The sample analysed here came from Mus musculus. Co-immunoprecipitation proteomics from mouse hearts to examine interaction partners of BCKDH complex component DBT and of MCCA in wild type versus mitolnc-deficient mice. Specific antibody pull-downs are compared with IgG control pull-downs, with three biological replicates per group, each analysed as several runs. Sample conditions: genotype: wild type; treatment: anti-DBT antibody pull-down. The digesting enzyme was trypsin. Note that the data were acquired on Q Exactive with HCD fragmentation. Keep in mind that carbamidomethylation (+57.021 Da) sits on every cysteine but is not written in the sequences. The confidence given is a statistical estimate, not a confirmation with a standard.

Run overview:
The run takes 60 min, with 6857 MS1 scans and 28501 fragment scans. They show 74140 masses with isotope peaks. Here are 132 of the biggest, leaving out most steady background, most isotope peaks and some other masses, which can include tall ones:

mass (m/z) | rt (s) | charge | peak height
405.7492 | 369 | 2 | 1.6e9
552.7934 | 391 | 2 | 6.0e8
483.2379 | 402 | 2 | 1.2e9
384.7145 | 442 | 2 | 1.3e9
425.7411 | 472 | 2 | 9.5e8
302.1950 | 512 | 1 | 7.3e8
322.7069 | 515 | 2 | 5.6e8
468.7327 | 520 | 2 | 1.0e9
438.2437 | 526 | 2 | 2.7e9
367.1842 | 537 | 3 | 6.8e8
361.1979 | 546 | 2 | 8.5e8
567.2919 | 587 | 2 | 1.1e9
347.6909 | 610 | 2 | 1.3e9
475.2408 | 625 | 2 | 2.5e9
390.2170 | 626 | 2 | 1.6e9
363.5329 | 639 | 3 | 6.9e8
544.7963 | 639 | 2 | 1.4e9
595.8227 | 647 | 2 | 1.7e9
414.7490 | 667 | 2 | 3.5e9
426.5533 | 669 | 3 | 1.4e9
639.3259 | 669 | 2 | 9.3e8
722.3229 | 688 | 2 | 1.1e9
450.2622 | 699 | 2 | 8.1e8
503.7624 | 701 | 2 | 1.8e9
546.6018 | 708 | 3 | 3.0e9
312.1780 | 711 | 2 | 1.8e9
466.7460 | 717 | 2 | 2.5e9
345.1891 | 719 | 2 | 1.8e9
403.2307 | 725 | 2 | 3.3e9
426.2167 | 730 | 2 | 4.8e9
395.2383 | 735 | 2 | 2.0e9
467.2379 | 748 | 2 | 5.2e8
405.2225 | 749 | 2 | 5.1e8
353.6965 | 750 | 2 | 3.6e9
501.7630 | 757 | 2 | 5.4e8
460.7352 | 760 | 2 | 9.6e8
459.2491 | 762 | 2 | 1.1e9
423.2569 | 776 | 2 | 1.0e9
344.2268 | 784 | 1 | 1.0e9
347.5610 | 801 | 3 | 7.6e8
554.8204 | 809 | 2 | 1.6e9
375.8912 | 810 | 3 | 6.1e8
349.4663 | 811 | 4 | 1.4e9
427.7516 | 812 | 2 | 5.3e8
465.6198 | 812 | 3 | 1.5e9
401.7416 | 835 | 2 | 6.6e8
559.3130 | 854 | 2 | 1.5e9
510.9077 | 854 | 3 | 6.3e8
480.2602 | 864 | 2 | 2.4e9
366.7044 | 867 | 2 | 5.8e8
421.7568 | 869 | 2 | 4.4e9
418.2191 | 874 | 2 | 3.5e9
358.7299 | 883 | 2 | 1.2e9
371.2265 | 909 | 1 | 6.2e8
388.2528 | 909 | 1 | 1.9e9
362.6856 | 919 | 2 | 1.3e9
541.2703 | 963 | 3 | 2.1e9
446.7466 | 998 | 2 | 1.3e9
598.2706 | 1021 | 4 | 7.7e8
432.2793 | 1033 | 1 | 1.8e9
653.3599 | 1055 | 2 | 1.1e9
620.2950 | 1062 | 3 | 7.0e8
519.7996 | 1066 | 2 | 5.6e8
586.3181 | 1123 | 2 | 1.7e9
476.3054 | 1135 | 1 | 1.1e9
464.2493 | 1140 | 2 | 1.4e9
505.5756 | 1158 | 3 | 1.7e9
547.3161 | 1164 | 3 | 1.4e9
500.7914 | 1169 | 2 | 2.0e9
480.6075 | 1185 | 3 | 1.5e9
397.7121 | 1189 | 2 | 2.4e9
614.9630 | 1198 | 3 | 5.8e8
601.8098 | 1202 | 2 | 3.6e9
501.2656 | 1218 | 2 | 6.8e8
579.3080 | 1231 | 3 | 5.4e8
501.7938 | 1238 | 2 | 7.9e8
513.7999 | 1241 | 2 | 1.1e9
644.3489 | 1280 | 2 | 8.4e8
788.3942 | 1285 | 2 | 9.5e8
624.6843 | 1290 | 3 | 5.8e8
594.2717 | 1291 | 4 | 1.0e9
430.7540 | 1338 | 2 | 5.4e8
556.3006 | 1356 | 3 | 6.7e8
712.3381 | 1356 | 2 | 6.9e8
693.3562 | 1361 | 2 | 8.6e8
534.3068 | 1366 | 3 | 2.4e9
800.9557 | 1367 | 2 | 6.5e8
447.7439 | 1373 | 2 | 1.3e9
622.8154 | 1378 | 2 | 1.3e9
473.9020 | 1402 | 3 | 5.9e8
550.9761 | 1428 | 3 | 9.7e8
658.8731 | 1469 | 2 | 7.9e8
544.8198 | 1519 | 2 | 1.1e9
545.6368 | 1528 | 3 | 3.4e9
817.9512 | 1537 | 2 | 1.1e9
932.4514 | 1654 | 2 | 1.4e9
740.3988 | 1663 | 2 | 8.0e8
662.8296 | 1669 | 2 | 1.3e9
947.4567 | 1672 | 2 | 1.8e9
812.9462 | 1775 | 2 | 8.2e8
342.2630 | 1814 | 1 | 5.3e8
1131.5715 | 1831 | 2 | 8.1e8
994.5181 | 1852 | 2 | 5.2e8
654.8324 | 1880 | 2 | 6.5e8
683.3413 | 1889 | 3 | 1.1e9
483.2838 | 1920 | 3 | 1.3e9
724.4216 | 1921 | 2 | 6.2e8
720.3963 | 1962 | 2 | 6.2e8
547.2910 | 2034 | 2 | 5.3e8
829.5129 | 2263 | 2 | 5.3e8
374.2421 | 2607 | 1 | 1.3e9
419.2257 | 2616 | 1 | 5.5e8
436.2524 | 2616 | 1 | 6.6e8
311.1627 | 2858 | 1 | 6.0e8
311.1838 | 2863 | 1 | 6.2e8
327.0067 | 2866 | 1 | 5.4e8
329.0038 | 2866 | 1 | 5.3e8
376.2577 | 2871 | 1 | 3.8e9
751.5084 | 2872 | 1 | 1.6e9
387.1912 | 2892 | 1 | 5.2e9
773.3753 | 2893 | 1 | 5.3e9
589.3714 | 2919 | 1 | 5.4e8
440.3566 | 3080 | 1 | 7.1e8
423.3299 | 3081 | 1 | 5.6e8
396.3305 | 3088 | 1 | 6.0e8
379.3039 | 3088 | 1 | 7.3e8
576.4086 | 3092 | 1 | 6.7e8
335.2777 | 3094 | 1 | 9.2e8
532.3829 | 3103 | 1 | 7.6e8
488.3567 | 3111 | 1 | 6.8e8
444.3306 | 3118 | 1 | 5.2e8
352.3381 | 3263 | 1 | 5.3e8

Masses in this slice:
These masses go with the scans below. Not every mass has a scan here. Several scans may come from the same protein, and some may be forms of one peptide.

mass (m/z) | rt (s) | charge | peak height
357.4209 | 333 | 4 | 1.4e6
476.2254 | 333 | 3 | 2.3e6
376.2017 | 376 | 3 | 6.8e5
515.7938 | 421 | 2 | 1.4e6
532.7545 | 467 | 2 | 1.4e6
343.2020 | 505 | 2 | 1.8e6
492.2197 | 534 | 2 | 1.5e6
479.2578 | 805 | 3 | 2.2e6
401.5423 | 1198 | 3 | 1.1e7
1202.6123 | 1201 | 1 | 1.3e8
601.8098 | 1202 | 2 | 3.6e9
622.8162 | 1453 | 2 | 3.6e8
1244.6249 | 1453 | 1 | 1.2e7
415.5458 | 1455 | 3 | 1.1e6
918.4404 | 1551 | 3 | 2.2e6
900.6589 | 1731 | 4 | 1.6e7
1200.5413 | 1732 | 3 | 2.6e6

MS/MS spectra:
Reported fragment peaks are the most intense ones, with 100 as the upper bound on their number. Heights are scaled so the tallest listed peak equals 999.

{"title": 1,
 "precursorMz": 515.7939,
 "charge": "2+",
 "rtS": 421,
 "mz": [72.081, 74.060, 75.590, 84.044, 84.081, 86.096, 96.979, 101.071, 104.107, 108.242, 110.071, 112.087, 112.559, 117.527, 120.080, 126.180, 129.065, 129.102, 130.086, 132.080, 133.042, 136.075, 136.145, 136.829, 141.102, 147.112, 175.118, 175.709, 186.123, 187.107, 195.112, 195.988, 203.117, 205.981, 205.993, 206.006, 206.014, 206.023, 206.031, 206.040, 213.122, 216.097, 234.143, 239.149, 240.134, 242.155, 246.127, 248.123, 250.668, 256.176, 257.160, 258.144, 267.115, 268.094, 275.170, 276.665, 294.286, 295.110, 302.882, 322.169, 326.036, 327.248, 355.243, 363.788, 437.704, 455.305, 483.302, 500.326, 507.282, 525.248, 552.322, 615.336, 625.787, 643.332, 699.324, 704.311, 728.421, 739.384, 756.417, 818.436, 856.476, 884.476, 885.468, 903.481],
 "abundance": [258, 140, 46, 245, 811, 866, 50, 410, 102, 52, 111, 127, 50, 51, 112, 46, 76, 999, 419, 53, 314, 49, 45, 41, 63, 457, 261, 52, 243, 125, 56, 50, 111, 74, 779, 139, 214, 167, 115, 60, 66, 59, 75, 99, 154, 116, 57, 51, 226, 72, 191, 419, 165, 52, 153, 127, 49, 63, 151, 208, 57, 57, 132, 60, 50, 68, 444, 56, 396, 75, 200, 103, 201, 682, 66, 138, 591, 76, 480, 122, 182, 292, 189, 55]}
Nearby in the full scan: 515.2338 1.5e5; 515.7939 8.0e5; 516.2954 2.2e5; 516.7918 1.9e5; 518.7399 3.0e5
Fragment ions: y1 +K at 147.112, y2 +Q at 275.170, b2 +RV at 256.176, b3 +V at 355.243, b4 +Q at 483.302, b4++ at 242.155, b5 +C at 643.332, b5++ at 322.169, b6 +L at 756.417, b7 +Q at 884.476, y1-H2O at 129.102, y1-NH3 at 130.086, y2-H2O at 257.160, y2-NH3 at 258.144, b2-NH3 at 239.149, b6-NH3 at 739.384, a3 at 327.248, a4 at 455.305, a5 at 615.336, a6 at 728.421, a7 at 856.476, prec-NH3++ at 507.282, immonium V at 72.081, immonium Q-NH3 at 84.044, immonium K-NH3 at 84.081, immonium L/I at 86.096, immonium Q at 101.071, immonium R-NH3 at 112.087, immonium C(cam) at 133.042
Rank 1: RVVQCLQK 0.98

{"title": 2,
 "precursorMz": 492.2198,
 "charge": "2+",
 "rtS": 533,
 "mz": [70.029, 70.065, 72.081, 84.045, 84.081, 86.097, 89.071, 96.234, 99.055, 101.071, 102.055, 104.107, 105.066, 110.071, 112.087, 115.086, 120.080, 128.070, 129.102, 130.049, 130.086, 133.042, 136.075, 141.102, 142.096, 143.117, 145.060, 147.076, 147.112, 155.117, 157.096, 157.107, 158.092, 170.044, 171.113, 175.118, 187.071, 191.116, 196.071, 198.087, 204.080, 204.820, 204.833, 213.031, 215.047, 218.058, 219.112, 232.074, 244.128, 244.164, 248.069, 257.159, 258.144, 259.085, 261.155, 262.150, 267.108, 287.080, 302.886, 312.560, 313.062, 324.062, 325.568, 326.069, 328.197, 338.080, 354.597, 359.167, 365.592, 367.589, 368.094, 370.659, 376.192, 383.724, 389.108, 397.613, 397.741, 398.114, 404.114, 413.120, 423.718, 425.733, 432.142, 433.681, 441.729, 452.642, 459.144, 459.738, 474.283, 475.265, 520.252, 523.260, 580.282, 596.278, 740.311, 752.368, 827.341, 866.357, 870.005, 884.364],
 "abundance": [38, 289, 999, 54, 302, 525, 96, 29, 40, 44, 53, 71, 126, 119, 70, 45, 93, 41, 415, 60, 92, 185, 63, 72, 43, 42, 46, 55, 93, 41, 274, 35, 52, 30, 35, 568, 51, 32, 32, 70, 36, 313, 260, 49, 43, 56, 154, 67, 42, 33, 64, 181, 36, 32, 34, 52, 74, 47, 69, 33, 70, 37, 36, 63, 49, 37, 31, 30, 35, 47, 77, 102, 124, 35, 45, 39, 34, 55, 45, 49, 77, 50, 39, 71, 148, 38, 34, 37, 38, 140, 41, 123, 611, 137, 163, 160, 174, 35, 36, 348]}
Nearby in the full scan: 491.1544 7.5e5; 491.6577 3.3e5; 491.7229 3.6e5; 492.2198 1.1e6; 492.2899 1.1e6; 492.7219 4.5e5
Fragment ions: y1 +R at 175.118, y2 +S at 262.150, y3 +N at 376.192, y4 +F at 523.260, y5 +G at 580.282, y6 +C at 740.311, y6++ at 370.659, y7 +S at 827.341, y8 +G at 884.364, b2 +VG at 157.096, b3 +S at 244.128, y1-H2O at 157.107, y1-NH3 at 158.092, y3-NH3 at 359.167, y8-H2O at 866.357, y8-H2O++ at 433.681, a2 at 129.102, internal-GS at 145.060, internal-CG at 218.058, internal-SC at 248.069, immonium V at 72.081, immonium R-NH3 at 112.087, immonium F at 120.080, immonium C(cam) at 133.042
Rank 1: VGSCGFNSR 0.99

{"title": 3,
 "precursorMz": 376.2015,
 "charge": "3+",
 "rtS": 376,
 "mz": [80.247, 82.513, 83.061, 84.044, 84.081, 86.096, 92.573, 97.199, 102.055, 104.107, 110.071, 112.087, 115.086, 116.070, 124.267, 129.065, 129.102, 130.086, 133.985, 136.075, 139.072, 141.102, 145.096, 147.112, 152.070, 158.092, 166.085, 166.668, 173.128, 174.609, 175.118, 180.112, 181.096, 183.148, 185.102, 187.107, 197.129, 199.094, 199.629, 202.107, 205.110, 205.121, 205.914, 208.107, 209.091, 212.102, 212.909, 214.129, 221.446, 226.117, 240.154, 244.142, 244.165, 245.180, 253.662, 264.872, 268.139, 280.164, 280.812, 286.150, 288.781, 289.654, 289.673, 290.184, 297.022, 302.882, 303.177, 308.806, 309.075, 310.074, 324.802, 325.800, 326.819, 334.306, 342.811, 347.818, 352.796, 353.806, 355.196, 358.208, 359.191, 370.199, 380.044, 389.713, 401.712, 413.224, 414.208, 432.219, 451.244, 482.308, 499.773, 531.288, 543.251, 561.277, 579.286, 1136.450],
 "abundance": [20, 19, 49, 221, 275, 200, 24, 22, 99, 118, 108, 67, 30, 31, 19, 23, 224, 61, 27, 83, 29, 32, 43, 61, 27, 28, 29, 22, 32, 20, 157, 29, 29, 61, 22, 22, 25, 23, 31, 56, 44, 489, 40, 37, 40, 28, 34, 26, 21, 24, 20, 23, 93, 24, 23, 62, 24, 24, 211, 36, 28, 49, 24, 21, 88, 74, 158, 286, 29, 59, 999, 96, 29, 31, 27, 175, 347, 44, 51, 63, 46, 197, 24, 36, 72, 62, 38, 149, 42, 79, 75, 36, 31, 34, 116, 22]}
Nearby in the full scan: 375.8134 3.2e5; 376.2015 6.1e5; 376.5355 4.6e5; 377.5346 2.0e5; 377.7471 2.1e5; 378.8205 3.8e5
Fragment ions: y1 +R at 175.118, y2 +Q at 303.177, y3 +E at 432.219, y4 +V at 531.288, y6++ +RD at 401.712, y7++ +V at 451.244, y8++ +P at 499.773, b2 +QP at 226.117, y1-NH3 at 158.092, y2-NH3 at 286.150, y3-H2O at 414.208, b2-H2O at 208.107, b2-NH3 at 209.091, b5-NH3 at 579.286, b5-H2O++ at 289.654, prec-H2O+++ at 370.199, immonium E-H2O at 84.044, immonium E at 102.055, immonium R-NH3 at 112.087
Rank 1: QPVRDVEQR 0.99

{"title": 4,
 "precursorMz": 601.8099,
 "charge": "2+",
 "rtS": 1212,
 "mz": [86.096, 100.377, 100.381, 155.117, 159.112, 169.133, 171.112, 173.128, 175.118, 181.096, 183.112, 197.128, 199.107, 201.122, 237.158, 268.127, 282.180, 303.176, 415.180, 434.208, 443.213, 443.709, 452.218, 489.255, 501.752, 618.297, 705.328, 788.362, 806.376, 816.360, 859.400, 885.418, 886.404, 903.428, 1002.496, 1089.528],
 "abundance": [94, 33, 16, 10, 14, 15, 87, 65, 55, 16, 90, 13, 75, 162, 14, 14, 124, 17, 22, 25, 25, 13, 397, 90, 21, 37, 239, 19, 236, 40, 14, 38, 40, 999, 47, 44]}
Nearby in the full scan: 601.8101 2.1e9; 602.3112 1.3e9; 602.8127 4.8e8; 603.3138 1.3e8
Fragment ions: y1 +R at 175.118, y2 +Q at 303.176, y3 +W at 489.255, y4 +E at 618.297, y5 +S at 705.328, y6 +T at 806.376, y7 +P at 903.428, y7++ at 452.218, y8 +V at 1002.496, y8++ at 501.752, y9 +S at 1089.528, b2 +LS at 201.122, y6-H2O at 788.362, y7-H2O at 885.418, y7-NH3 at 886.404, y7-H2O++ at 443.213, y7-NH3++ at 443.709, b2-H2O at 183.112, b3-H2O at 282.180, a2 at 173.128, internal-VP-CO at 169.133, internal-PT-CO at 171.112, internal-PT-H2O at 181.096, internal-VP at 197.128, internal-PT at 199.107, internal-PTSE at 415.180, immonium L/I at 86.096
Rank 1: LSVPTSEWQR 0.99

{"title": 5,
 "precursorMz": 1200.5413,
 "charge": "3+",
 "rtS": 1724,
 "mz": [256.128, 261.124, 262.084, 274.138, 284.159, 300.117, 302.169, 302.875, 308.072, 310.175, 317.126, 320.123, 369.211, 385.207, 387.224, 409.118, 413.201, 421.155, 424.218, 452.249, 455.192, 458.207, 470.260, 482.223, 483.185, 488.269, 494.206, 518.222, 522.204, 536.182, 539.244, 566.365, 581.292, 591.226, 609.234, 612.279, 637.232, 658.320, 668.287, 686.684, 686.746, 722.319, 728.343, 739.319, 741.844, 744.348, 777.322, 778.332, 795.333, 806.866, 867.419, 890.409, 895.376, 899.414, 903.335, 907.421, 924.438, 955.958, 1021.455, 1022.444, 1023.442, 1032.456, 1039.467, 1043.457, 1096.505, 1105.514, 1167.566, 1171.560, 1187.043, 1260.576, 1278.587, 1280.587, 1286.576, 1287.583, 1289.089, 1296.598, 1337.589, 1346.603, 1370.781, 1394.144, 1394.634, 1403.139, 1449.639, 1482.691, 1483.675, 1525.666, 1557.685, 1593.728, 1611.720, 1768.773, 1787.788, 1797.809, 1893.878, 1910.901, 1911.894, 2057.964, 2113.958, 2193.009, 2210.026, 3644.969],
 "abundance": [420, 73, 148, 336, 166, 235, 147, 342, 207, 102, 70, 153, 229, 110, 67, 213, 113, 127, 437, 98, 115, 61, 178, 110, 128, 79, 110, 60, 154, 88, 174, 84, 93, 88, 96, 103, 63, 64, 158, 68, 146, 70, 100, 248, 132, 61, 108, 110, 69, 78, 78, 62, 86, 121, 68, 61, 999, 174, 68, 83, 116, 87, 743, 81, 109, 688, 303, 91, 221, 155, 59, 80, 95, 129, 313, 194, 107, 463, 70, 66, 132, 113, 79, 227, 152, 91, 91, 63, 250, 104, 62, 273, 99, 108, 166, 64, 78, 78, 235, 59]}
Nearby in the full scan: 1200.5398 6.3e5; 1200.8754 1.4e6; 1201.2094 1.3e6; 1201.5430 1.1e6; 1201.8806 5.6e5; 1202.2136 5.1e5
Fragment ions: y2 +YK at 310.175, y3 +N at 424.218, y4 +D at 539.244, y5 +E at 668.287, y6 +A at 739.319, y7 +K at 867.419, y8 +G at 924.438, y9 +N(+0.98) at 1039.467, y10 +K at 1167.566, y11 +E at 1296.598, y12 +W at 1482.691, y12++ at 741.844, y13 +E at 1611.720, y15 +SV at 1797.809, y15++ at 899.414, y16 +I at 1910.901, y16++ at 955.958, y19 +PSD at 2210.026, y19++ at 1105.514, y20++ +Y at 1187.043, y21++ +F at 1260.576, y22++ +G at 1289.089, b3 +SVS at 274.138, b4 +L at 387.224, b5 +T at 488.269, b7 +CM(+15.99) at 795.333, b22++ at 1280.587, y8-NH3 at 907.421, y9-H2O at 1021.455, y9-NH3 at 1022.444, y11-H2O at 1278.587, y16-NH3 at 1893.878, y19-NH3 at 2193.009, y19-H2O++ at 1096.505, y23-NH3++ at 1337.589, y24-NH3++ at 1394.144, b3-H2O at 256.128, b4-H2O at 369.211, b5-H2O at 470.260, b7-H2O at 777.322, b8-H2O at 890.409, internal-M(+15.99)I at 261.124, internal-TC at 262.084, internal-SLT-H2O at 284.159, internal-PSD at 300.117, internal-SLT at 302.169, internal-CM(+15.99) at 308.072, internal-TCM(+15.99) at 409.118, internal-PSDI at 413.201, internal-CM(+15.99)I at 421.155, internal-LTCM(+15.99) at 522.204, b7-H2O isotope at 778.332, y9-NH3 isotope at 1023.442, y24-NH3++ isotope at 1394.634, y16 isotope at 1911.894
Rank 1: SVSLTCM(+15.99)INGFYPSDISVEWEKN(+0.98)GKAEDNYK picked at isotope +1 0.90

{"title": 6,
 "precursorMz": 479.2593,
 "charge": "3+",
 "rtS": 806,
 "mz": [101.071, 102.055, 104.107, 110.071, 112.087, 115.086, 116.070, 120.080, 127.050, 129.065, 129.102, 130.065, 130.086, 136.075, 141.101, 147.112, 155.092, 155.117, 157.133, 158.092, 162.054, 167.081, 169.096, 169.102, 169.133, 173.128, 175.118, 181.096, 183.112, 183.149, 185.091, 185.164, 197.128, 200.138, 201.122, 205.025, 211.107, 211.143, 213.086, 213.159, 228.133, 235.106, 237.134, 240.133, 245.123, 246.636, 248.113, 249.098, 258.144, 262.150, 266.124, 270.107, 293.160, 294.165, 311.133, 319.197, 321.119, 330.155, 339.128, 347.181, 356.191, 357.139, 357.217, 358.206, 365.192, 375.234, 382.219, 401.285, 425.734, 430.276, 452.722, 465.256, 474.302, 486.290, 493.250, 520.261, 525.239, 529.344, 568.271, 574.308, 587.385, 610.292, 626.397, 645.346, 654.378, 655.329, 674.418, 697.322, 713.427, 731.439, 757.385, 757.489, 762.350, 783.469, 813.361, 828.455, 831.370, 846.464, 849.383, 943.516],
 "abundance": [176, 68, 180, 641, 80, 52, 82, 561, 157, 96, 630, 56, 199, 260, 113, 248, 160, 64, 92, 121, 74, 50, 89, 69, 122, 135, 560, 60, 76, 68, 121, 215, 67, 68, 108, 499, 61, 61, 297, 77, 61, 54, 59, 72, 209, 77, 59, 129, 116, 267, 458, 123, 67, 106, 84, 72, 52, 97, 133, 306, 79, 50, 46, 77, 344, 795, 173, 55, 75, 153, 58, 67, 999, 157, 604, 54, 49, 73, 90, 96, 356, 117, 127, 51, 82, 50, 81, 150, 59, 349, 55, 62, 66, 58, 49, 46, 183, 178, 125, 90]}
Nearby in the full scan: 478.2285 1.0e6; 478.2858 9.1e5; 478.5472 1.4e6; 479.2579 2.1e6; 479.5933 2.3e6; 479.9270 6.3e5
Fragment ions: y1 +R at 175.118, y2 +S at 262.150, y3 +I at 375.234, y4 +V at 474.302, y5 +L at 587.385, y6 +S at 674.418, y7 +G at 731.439, y8 +D at 846.464, y9 +P at 943.516, b2 +HQ at 266.124, b3 +V at 365.192, b4 +Q at 493.250, b7 +PDG at 762.350, b8 +S at 849.383, y1-NH3 at 158.092, y2-NH3 at 245.123, y3-NH3 at 358.206, y7-H2O at 713.427, y7-H2O++ at 357.217, y8-H2O at 828.455, b2-H2O at 248.113, b2-NH3 at 249.098, b3-H2O at 347.181, b8-H2O at 831.370, a4 at 465.256, internal-SL-CO at 173.128, internal-SL-H2O at 183.112, internal-PD-CO at 185.091, internal-LV-CO at 185.164, internal-QV-CO at 200.138, internal-SL at 201.122, internal-PD at 213.086, internal-LV at 213.159, internal-QV at 228.133, internal-GSL-H2O at 240.133, internal-GSL at 258.144, internal-PDG at 270.107, internal-QVQ at 356.191, internal-PDGS at 357.139, immonium Q at 101.071, immonium H at 110.071, immonium R-NH3 at 112.087
Rank 1: HQVQPDGSLVISR 0.99

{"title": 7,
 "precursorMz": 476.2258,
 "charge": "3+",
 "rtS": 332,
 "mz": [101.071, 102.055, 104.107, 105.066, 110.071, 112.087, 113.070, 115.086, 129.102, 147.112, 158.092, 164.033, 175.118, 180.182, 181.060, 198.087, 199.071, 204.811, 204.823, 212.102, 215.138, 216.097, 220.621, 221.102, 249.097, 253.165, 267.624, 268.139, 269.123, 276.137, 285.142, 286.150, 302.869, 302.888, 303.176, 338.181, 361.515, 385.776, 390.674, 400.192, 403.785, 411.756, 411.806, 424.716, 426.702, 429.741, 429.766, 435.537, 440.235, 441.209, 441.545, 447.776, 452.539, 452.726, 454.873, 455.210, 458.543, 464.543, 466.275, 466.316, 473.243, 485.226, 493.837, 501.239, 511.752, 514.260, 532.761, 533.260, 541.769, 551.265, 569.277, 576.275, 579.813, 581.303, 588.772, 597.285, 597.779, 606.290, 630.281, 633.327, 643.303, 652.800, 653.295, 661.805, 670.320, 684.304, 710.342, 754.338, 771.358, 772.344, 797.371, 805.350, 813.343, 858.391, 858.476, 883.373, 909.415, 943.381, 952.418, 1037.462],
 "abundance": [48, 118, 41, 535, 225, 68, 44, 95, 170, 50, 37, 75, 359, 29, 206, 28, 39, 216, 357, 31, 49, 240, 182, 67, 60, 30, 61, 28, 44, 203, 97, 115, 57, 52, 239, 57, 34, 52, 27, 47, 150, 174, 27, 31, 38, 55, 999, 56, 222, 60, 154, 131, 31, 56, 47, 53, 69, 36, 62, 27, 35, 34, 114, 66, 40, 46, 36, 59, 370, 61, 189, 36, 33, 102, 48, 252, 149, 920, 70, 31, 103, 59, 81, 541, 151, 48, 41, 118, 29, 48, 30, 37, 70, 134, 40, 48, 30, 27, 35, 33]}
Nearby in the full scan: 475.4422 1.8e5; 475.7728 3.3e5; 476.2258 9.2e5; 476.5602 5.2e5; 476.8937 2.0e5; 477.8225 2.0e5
Fragment ions: y1 +R at 175.118, y2 +Q at 303.176, y3 +H at 440.235, y3++ at 220.621, y4 +E at 569.277, y4++ at 285.142, y5 +D at 684.304, y6 +E at 813.343, y7++ +R at 485.226, y8++ +L at 541.769, y8+++ at 361.515, y9++ +E at 606.290, y10++ +Q at 670.320, b2 +SQ at 216.097, b7 at 858.391, y1-NH3 at 158.092, y2-NH3 at 286.150, y4-H2O at 551.265, y4-H2O++ at 276.137, y7-NH3 at 952.418, y8-H2O++ at 532.761, y8-NH3++ at 533.260, y9-H2O++ at 597.285, y9-NH3++ at 597.779, y10-NH3++ at 661.805, b2-H2O at 198.087, b2-NH3 at 199.071, internal-LRED at 514.260, immonium Q at 101.071, immonium E at 102.055, immonium H at 110.071, immonium R-NH3 at 112.087
Rank 1: SQELREDEHQR 0.99

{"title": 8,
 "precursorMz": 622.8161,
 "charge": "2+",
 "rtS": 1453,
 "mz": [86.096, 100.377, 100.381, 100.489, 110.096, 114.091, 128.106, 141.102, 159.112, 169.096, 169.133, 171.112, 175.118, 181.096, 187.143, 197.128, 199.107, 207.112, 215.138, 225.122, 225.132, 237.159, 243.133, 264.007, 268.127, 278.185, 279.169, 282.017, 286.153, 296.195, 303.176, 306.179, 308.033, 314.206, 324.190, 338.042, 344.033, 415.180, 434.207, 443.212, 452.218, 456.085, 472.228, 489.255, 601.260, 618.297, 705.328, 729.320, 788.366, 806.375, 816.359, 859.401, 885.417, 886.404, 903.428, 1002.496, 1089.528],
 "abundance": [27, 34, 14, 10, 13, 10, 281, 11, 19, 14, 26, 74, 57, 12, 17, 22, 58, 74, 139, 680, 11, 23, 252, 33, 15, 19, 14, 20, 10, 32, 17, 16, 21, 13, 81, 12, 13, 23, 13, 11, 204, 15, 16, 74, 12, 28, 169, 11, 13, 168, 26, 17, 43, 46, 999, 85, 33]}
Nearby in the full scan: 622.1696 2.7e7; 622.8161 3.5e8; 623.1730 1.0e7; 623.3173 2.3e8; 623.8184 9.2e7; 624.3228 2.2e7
Relative to scan 4, this peptide measures about 42.01 Da heavier. Recurring here: scan 4's y3, y4, y5, y6, y7, y7++, y8 and y9. Shifted by that mass: that scan's b2 to 243.133.
Fragment ions: y1 +R at 175.118, y2 +Q at 303.176, y3 +W at 489.255, y4 +E at 618.297, y5 +S at 705.328, y6 +T at 806.375, y7 +P at 903.428, y7++ at 452.218, y8 +V at 1002.496, y9 +S at 1089.528, b2 +(+42.01)-LS at 243.133, y2-NH3 at 286.153, y3-NH3 at 472.228, y6-H2O at 788.366, y7-H2O at 885.417, y7-NH3 at 886.404, y7-H2O++ at 443.212, b2-H2O at 225.122, b3-H2O at 324.190, a1 at 128.106, a2 at 215.138, a3 at 314.206, internal-VP-CO at 169.133, internal-PT-CO at 171.112, internal-PT-H2O at 181.096, internal-VP at 197.128, internal-PT at 199.107, internal-PTSE at 415.180, internal-PTSEW at 601.260, internal-PTSEWQ at 729.320, immonium L/I at 86.096
Rank 1: (+42.01)-LSVPTSEWQR 0.90

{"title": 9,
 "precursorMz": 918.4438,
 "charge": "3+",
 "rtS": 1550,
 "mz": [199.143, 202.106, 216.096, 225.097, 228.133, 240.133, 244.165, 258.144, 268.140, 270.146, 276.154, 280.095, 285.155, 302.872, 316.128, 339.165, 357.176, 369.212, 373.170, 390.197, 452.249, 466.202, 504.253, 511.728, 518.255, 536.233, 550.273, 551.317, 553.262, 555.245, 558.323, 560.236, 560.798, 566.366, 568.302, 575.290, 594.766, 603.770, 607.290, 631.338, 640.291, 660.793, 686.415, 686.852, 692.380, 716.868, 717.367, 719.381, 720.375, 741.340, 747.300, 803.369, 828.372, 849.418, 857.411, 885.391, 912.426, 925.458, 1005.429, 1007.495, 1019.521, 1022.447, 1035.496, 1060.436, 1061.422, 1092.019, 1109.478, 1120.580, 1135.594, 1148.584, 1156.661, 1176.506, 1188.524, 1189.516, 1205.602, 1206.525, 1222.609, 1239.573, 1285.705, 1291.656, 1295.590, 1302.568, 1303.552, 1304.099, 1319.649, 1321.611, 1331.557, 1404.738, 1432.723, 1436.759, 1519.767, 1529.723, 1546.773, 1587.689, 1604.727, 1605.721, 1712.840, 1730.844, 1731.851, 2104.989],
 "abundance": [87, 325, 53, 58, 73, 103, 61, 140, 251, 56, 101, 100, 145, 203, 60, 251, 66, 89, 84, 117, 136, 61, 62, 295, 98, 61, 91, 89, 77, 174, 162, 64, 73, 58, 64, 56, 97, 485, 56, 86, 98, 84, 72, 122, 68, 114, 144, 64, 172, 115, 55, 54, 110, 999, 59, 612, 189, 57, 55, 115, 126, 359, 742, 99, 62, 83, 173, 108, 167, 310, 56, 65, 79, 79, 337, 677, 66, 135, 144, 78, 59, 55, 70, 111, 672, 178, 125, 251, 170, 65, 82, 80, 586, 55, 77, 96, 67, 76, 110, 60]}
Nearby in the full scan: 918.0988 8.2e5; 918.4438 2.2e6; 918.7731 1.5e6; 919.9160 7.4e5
Fragment ions: y2 +EK at 276.154, y3 +N at 390.197, y4 +Y at 553.262, y15 at 1605.721, y15++ at 803.369, b2 +(-17.03)-QR at 268.140, b5 +PGQ at 550.273, b6 +G at 607.290, b7 +L at 720.375, b8 +E at 849.418, b9 +W at 1035.496, b9++ at 518.255, b10 +I at 1148.584, b11 +G at 1205.602, b12 +N at 1319.649, b13 +I at 1432.723, b13++ at 716.868, b14 +N at 1546.773, b16 +PS at 1730.844, b23++ at 1239.573, b24++ +E at 1304.099, y2-H2O at 258.144, y3-NH3 at 373.170, y4-NH3 at 536.233, y9-H2O at 1005.429, y11-H2O at 1189.516, y12-H2O at 1303.552, b16-H2O at 1712.840, b16-NH3++ at 857.411, b21-H2O++ at 1092.019, b24-NH3++ at 1295.590, a7 at 692.380, a10 at 1120.580, a12 at 1291.656, a13 at 1404.738, prec-H2O+++ at 912.426, internal-NI at 228.133, internal-IGN at 285.155, internal-EW at 316.128, b13++ isotope at 717.367, b16 isotope at 1731.851
Rank 1: (-17.03)-QRPGQGLEWIGNINPSNGNANYNEK 0.90

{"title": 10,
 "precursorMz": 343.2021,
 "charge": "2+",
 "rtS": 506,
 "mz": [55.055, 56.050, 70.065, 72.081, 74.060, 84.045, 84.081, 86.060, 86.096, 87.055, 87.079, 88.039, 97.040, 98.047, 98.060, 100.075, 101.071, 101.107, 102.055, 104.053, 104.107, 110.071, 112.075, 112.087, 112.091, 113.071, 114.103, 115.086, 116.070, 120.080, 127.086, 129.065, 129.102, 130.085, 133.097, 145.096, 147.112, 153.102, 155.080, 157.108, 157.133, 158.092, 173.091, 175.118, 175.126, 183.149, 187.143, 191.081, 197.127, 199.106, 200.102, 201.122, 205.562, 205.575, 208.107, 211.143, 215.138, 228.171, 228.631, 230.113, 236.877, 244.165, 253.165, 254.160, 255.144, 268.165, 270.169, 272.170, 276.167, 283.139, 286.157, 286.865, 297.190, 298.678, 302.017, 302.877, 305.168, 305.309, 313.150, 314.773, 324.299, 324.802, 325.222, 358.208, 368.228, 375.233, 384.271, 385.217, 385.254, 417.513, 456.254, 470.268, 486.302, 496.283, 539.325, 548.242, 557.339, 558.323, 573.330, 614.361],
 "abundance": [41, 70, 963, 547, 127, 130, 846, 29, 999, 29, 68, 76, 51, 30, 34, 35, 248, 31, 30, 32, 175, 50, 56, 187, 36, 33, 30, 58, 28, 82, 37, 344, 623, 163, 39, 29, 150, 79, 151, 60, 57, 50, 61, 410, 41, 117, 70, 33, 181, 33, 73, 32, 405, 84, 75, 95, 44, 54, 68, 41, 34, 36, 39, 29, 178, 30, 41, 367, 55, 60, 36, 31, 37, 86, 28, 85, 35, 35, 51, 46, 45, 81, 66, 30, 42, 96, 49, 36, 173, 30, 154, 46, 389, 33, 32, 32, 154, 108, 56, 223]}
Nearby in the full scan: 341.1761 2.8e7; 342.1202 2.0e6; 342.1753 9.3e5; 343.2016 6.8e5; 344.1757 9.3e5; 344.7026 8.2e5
Fragment ions: y1 +R at 175.118, y2 +P at 272.170, y3 +I at 385.254, y4 +T at 486.302, y5 +A at 557.339, y6 +G at 614.361, b2 +AG at 129.065, b3 +A at 200.102, y1-H2O at 157.108, y1-NH3 at 158.092, y2-H2O at 254.160, y2-NH3 at 255.144, y3-NH3 at 368.228, y5-H2O at 539.325, y5-H2O++ at 270.169, y6-H2O++ at 298.678, b4-H2O at 283.139, a2 at 101.071, internal-AT-CO at 145.096, internal-AT-H2O at 155.080, internal-AT at 173.091, internal-IP-CO at 183.149, internal-TI-CO at 187.143, internal-TI-H2O at 197.127, internal-IP at 211.143, internal-TI at 215.138, internal-GAT at 230.113, immonium P at 70.065, immonium T at 74.060, immonium L/I at 86.096, immonium R-NH3 at 112.087
Rank 1: AGATIPR 0.99

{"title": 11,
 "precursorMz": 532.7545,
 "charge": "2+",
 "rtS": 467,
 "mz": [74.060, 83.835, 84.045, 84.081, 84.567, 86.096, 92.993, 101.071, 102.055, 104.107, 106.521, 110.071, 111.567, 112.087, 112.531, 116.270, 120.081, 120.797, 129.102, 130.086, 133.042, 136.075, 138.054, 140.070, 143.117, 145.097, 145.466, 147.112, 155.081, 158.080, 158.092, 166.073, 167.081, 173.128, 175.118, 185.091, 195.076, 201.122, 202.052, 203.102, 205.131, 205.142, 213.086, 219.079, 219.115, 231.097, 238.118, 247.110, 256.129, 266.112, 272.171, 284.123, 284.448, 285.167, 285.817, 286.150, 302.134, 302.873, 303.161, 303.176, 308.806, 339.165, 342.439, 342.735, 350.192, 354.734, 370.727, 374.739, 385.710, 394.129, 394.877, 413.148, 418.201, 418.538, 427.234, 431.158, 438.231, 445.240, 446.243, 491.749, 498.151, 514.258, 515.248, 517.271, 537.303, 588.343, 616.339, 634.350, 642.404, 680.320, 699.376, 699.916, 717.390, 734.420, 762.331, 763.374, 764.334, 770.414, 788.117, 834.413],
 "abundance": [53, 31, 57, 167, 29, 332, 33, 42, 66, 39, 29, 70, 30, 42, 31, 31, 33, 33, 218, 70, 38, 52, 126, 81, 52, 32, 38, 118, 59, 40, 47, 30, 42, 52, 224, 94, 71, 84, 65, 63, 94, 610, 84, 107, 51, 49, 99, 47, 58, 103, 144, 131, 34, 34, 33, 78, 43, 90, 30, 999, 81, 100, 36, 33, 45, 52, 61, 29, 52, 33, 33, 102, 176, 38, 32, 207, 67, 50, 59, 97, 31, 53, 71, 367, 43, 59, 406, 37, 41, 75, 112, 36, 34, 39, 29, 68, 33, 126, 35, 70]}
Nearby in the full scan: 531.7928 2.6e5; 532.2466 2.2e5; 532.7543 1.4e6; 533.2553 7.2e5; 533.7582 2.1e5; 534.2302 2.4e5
Fragment ions: y1 +R at 175.118, y2 +Q at 303.176, y3 +D at 418.201, y4 +V at 517.271, y5 +V at 616.339, y6 +M(+15.99) at 763.374, y7 +A at 834.413, b2 +ET at 231.097, b3 +A at 302.134, b7 at 762.331, y1-NH3 at 158.092, y2-H2O at 285.167, y2-NH3 at 286.150, y6-CH4SO at 699.376, y7-CH4SO at 770.414, b2-H2O at 213.086, b3-H2O at 284.123, b4-H2O at 431.158, a1 at 102.055, a2 at 203.102, immonium T at 74.060, immonium E-H2O at 84.045, immonium Q at 101.071, immonium R-NH3 at 112.087
Rank 1: ETAM(+15.99)VVDQR 0.99

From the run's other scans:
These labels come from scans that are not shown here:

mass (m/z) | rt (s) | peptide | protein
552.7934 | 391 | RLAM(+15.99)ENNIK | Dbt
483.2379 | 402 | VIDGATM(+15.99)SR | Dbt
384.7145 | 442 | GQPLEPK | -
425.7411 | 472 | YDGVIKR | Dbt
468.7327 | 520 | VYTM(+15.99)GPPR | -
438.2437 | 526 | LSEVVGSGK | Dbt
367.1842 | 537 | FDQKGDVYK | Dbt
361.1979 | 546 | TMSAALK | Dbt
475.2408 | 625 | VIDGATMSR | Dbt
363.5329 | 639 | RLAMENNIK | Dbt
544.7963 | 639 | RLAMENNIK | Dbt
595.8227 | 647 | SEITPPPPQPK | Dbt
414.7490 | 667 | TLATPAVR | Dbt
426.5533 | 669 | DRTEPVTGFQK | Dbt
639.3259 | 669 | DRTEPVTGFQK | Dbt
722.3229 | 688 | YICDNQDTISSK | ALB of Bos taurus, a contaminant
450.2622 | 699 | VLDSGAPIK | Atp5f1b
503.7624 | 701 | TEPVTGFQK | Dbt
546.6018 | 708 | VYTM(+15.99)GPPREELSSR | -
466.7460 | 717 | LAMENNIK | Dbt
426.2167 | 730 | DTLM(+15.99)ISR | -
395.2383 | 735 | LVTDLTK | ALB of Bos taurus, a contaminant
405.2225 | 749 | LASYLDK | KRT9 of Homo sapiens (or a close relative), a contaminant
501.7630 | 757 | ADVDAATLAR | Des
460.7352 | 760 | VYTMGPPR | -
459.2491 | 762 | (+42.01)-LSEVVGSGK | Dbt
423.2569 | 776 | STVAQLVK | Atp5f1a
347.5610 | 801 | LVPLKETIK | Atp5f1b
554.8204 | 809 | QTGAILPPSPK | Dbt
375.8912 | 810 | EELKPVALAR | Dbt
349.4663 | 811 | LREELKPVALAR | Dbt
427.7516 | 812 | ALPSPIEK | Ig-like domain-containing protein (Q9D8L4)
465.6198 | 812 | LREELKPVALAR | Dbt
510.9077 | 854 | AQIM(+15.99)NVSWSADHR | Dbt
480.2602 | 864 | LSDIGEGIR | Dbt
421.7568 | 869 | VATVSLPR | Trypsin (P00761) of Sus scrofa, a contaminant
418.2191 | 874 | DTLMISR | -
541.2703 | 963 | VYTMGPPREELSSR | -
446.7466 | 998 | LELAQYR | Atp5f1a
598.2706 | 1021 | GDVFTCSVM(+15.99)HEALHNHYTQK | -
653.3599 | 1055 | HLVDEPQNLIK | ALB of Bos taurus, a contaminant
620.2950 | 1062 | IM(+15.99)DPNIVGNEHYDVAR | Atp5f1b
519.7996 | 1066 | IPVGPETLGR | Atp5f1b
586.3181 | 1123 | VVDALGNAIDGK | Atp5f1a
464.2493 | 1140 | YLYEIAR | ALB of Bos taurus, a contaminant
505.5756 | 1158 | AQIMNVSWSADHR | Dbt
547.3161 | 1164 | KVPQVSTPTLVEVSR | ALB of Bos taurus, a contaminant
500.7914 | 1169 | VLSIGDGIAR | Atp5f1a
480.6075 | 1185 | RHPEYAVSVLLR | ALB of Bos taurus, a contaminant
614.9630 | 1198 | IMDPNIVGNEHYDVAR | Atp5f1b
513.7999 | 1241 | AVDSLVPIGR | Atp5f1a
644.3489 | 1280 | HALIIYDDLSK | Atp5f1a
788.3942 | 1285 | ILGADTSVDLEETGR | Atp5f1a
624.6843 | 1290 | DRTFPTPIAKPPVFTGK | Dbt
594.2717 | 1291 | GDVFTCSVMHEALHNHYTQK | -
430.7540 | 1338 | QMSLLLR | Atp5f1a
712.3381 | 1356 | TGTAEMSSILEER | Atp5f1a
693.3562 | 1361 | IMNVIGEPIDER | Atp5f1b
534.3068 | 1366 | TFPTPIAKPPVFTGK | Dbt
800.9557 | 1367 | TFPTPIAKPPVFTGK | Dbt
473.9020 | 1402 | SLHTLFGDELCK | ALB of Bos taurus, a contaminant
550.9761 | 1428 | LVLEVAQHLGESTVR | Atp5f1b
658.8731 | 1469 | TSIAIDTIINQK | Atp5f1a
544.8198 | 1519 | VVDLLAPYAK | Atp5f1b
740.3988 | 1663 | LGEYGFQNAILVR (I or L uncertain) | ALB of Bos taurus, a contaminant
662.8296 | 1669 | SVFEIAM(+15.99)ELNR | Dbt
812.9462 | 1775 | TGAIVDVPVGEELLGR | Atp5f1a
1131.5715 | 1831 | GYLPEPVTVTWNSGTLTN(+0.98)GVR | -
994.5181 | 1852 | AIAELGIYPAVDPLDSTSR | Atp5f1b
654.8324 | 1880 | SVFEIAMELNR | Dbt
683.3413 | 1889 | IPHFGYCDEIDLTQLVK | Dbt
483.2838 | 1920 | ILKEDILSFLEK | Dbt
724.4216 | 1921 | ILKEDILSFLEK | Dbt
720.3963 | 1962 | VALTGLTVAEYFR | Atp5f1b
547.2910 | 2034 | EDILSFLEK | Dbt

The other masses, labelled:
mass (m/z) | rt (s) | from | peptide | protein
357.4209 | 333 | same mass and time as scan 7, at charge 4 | SQELREDEHQR | Afg1l
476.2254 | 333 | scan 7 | SQELREDEHQR | Afg1l
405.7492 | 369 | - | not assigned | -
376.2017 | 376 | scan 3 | QPVRDVEQR | Slc27a1
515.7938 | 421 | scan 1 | RVVQCLQK | Afg1l
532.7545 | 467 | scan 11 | ETAM(+15.99)VVDQR | Dglucy
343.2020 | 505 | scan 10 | AGATIPR | Papln
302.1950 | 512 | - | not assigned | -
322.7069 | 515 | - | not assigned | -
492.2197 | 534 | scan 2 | VGSCGFNSR | Slc27a1
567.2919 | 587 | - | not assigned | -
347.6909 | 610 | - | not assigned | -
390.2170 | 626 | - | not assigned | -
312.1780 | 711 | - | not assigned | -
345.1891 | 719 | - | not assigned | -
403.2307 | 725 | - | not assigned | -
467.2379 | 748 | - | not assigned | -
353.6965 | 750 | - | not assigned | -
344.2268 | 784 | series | probably an ethoxylated polymer, one of a series 44.026 Da apart in neutral mass | -
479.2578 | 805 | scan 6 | HQVQPDGSLVISR | Papln
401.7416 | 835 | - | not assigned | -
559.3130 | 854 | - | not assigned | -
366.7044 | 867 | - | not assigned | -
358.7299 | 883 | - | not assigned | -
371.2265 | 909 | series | probably an ethoxylated polymer, one of a series 44.026 Da apart in neutral mass | -
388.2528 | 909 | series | probably an ethoxylated polymer, one of a series 44.026 Da apart in neutral mass | -
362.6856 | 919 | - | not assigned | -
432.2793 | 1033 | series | probably an ethoxylated polymer, one of a series 44.026 Da apart in neutral mass | -
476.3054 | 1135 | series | probably an ethoxylated polymer, one of a series 44.026 Da apart in neutral mass | -
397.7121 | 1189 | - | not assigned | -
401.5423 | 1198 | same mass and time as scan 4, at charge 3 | LSVPTSEWQR | -
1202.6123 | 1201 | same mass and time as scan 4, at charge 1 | LSVPTSEWQR | -
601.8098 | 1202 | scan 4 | LSVPTSEWQR | -
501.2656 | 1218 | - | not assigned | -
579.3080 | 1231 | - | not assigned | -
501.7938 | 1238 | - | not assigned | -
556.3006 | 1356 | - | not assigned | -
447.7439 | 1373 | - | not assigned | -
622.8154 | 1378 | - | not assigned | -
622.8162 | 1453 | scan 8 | (+42.01)-LSVPTSEWQR | -
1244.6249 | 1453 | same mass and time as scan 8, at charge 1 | (+42.01)-LSVPTSEWQR | -
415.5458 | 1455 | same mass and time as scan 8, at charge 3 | (+42.01)-LSVPTSEWQR | -
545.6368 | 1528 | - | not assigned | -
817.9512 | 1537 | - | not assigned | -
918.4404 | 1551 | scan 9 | (-17.03)-QRPGQGLEWIGNINPSNGNANYNEK | HC protein (A0A0C6E3V3)
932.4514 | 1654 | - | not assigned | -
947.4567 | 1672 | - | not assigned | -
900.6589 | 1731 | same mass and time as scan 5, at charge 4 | SVSLTCM(+15.99)INGFYPSDISVEWEKN(+0.98)GKAEDNYK picked at isotope +1 | -
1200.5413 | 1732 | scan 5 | SVSLTCM(+15.99)INGFYPSDISVEWEKN(+0.98)GKAEDNYK picked at isotope +1 | -
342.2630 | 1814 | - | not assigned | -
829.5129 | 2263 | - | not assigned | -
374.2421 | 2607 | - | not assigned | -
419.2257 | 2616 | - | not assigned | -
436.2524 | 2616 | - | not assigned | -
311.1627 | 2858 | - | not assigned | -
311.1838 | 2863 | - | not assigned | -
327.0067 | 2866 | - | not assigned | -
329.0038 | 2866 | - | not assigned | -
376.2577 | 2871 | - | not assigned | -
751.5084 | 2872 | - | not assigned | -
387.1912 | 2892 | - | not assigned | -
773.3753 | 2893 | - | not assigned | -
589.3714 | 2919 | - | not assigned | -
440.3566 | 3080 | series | probably an ethoxylated polymer, one of a series 44.026 Da apart in neutral mass | -
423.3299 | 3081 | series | probably an ethoxylated polymer, one of a series 44.026 Da apart in neutral mass | -
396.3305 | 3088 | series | probably an ethoxylated polymer, one of a series 44.026 Da apart in neutral mass | -
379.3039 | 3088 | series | probably an ethoxylated polymer, one of a series 44.026 Da apart in neutral mass | -
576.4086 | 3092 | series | probably an ethoxylated polymer, one of a series 44.026 Da apart in neutral mass | -
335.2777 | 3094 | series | probably an ethoxylated polymer, one of a series 44.026 Da apart in neutral mass | -
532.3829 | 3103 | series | probably an ethoxylated polymer, one of a series 44.026 Da apart in neutral mass | -
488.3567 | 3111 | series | probably an ethoxylated polymer, one of a series 44.026 Da apart in neutral mass | -
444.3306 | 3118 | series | probably an ethoxylated polymer, one of a series 44.026 Da apart in neutral mass | -
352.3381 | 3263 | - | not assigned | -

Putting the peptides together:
- Scans 1 and 7: 2 peptides of AFG1-like ATPase (Afg1l, Q3V384). These scans cover residues 85-103 of its 480 residues.
- Scans 2 and 3: 2 peptides of Long-chain fatty acid transport protein 1 (Slc27a1, Q60714). These scans cover residues 347-355 and 403-411 of its 646 residues.
- Scans 6 and 10: 2 peptides of Papilin (Papln, Q9EPX2). These scans cover residues 838-844 and 1089-1101 of its 1280 residues.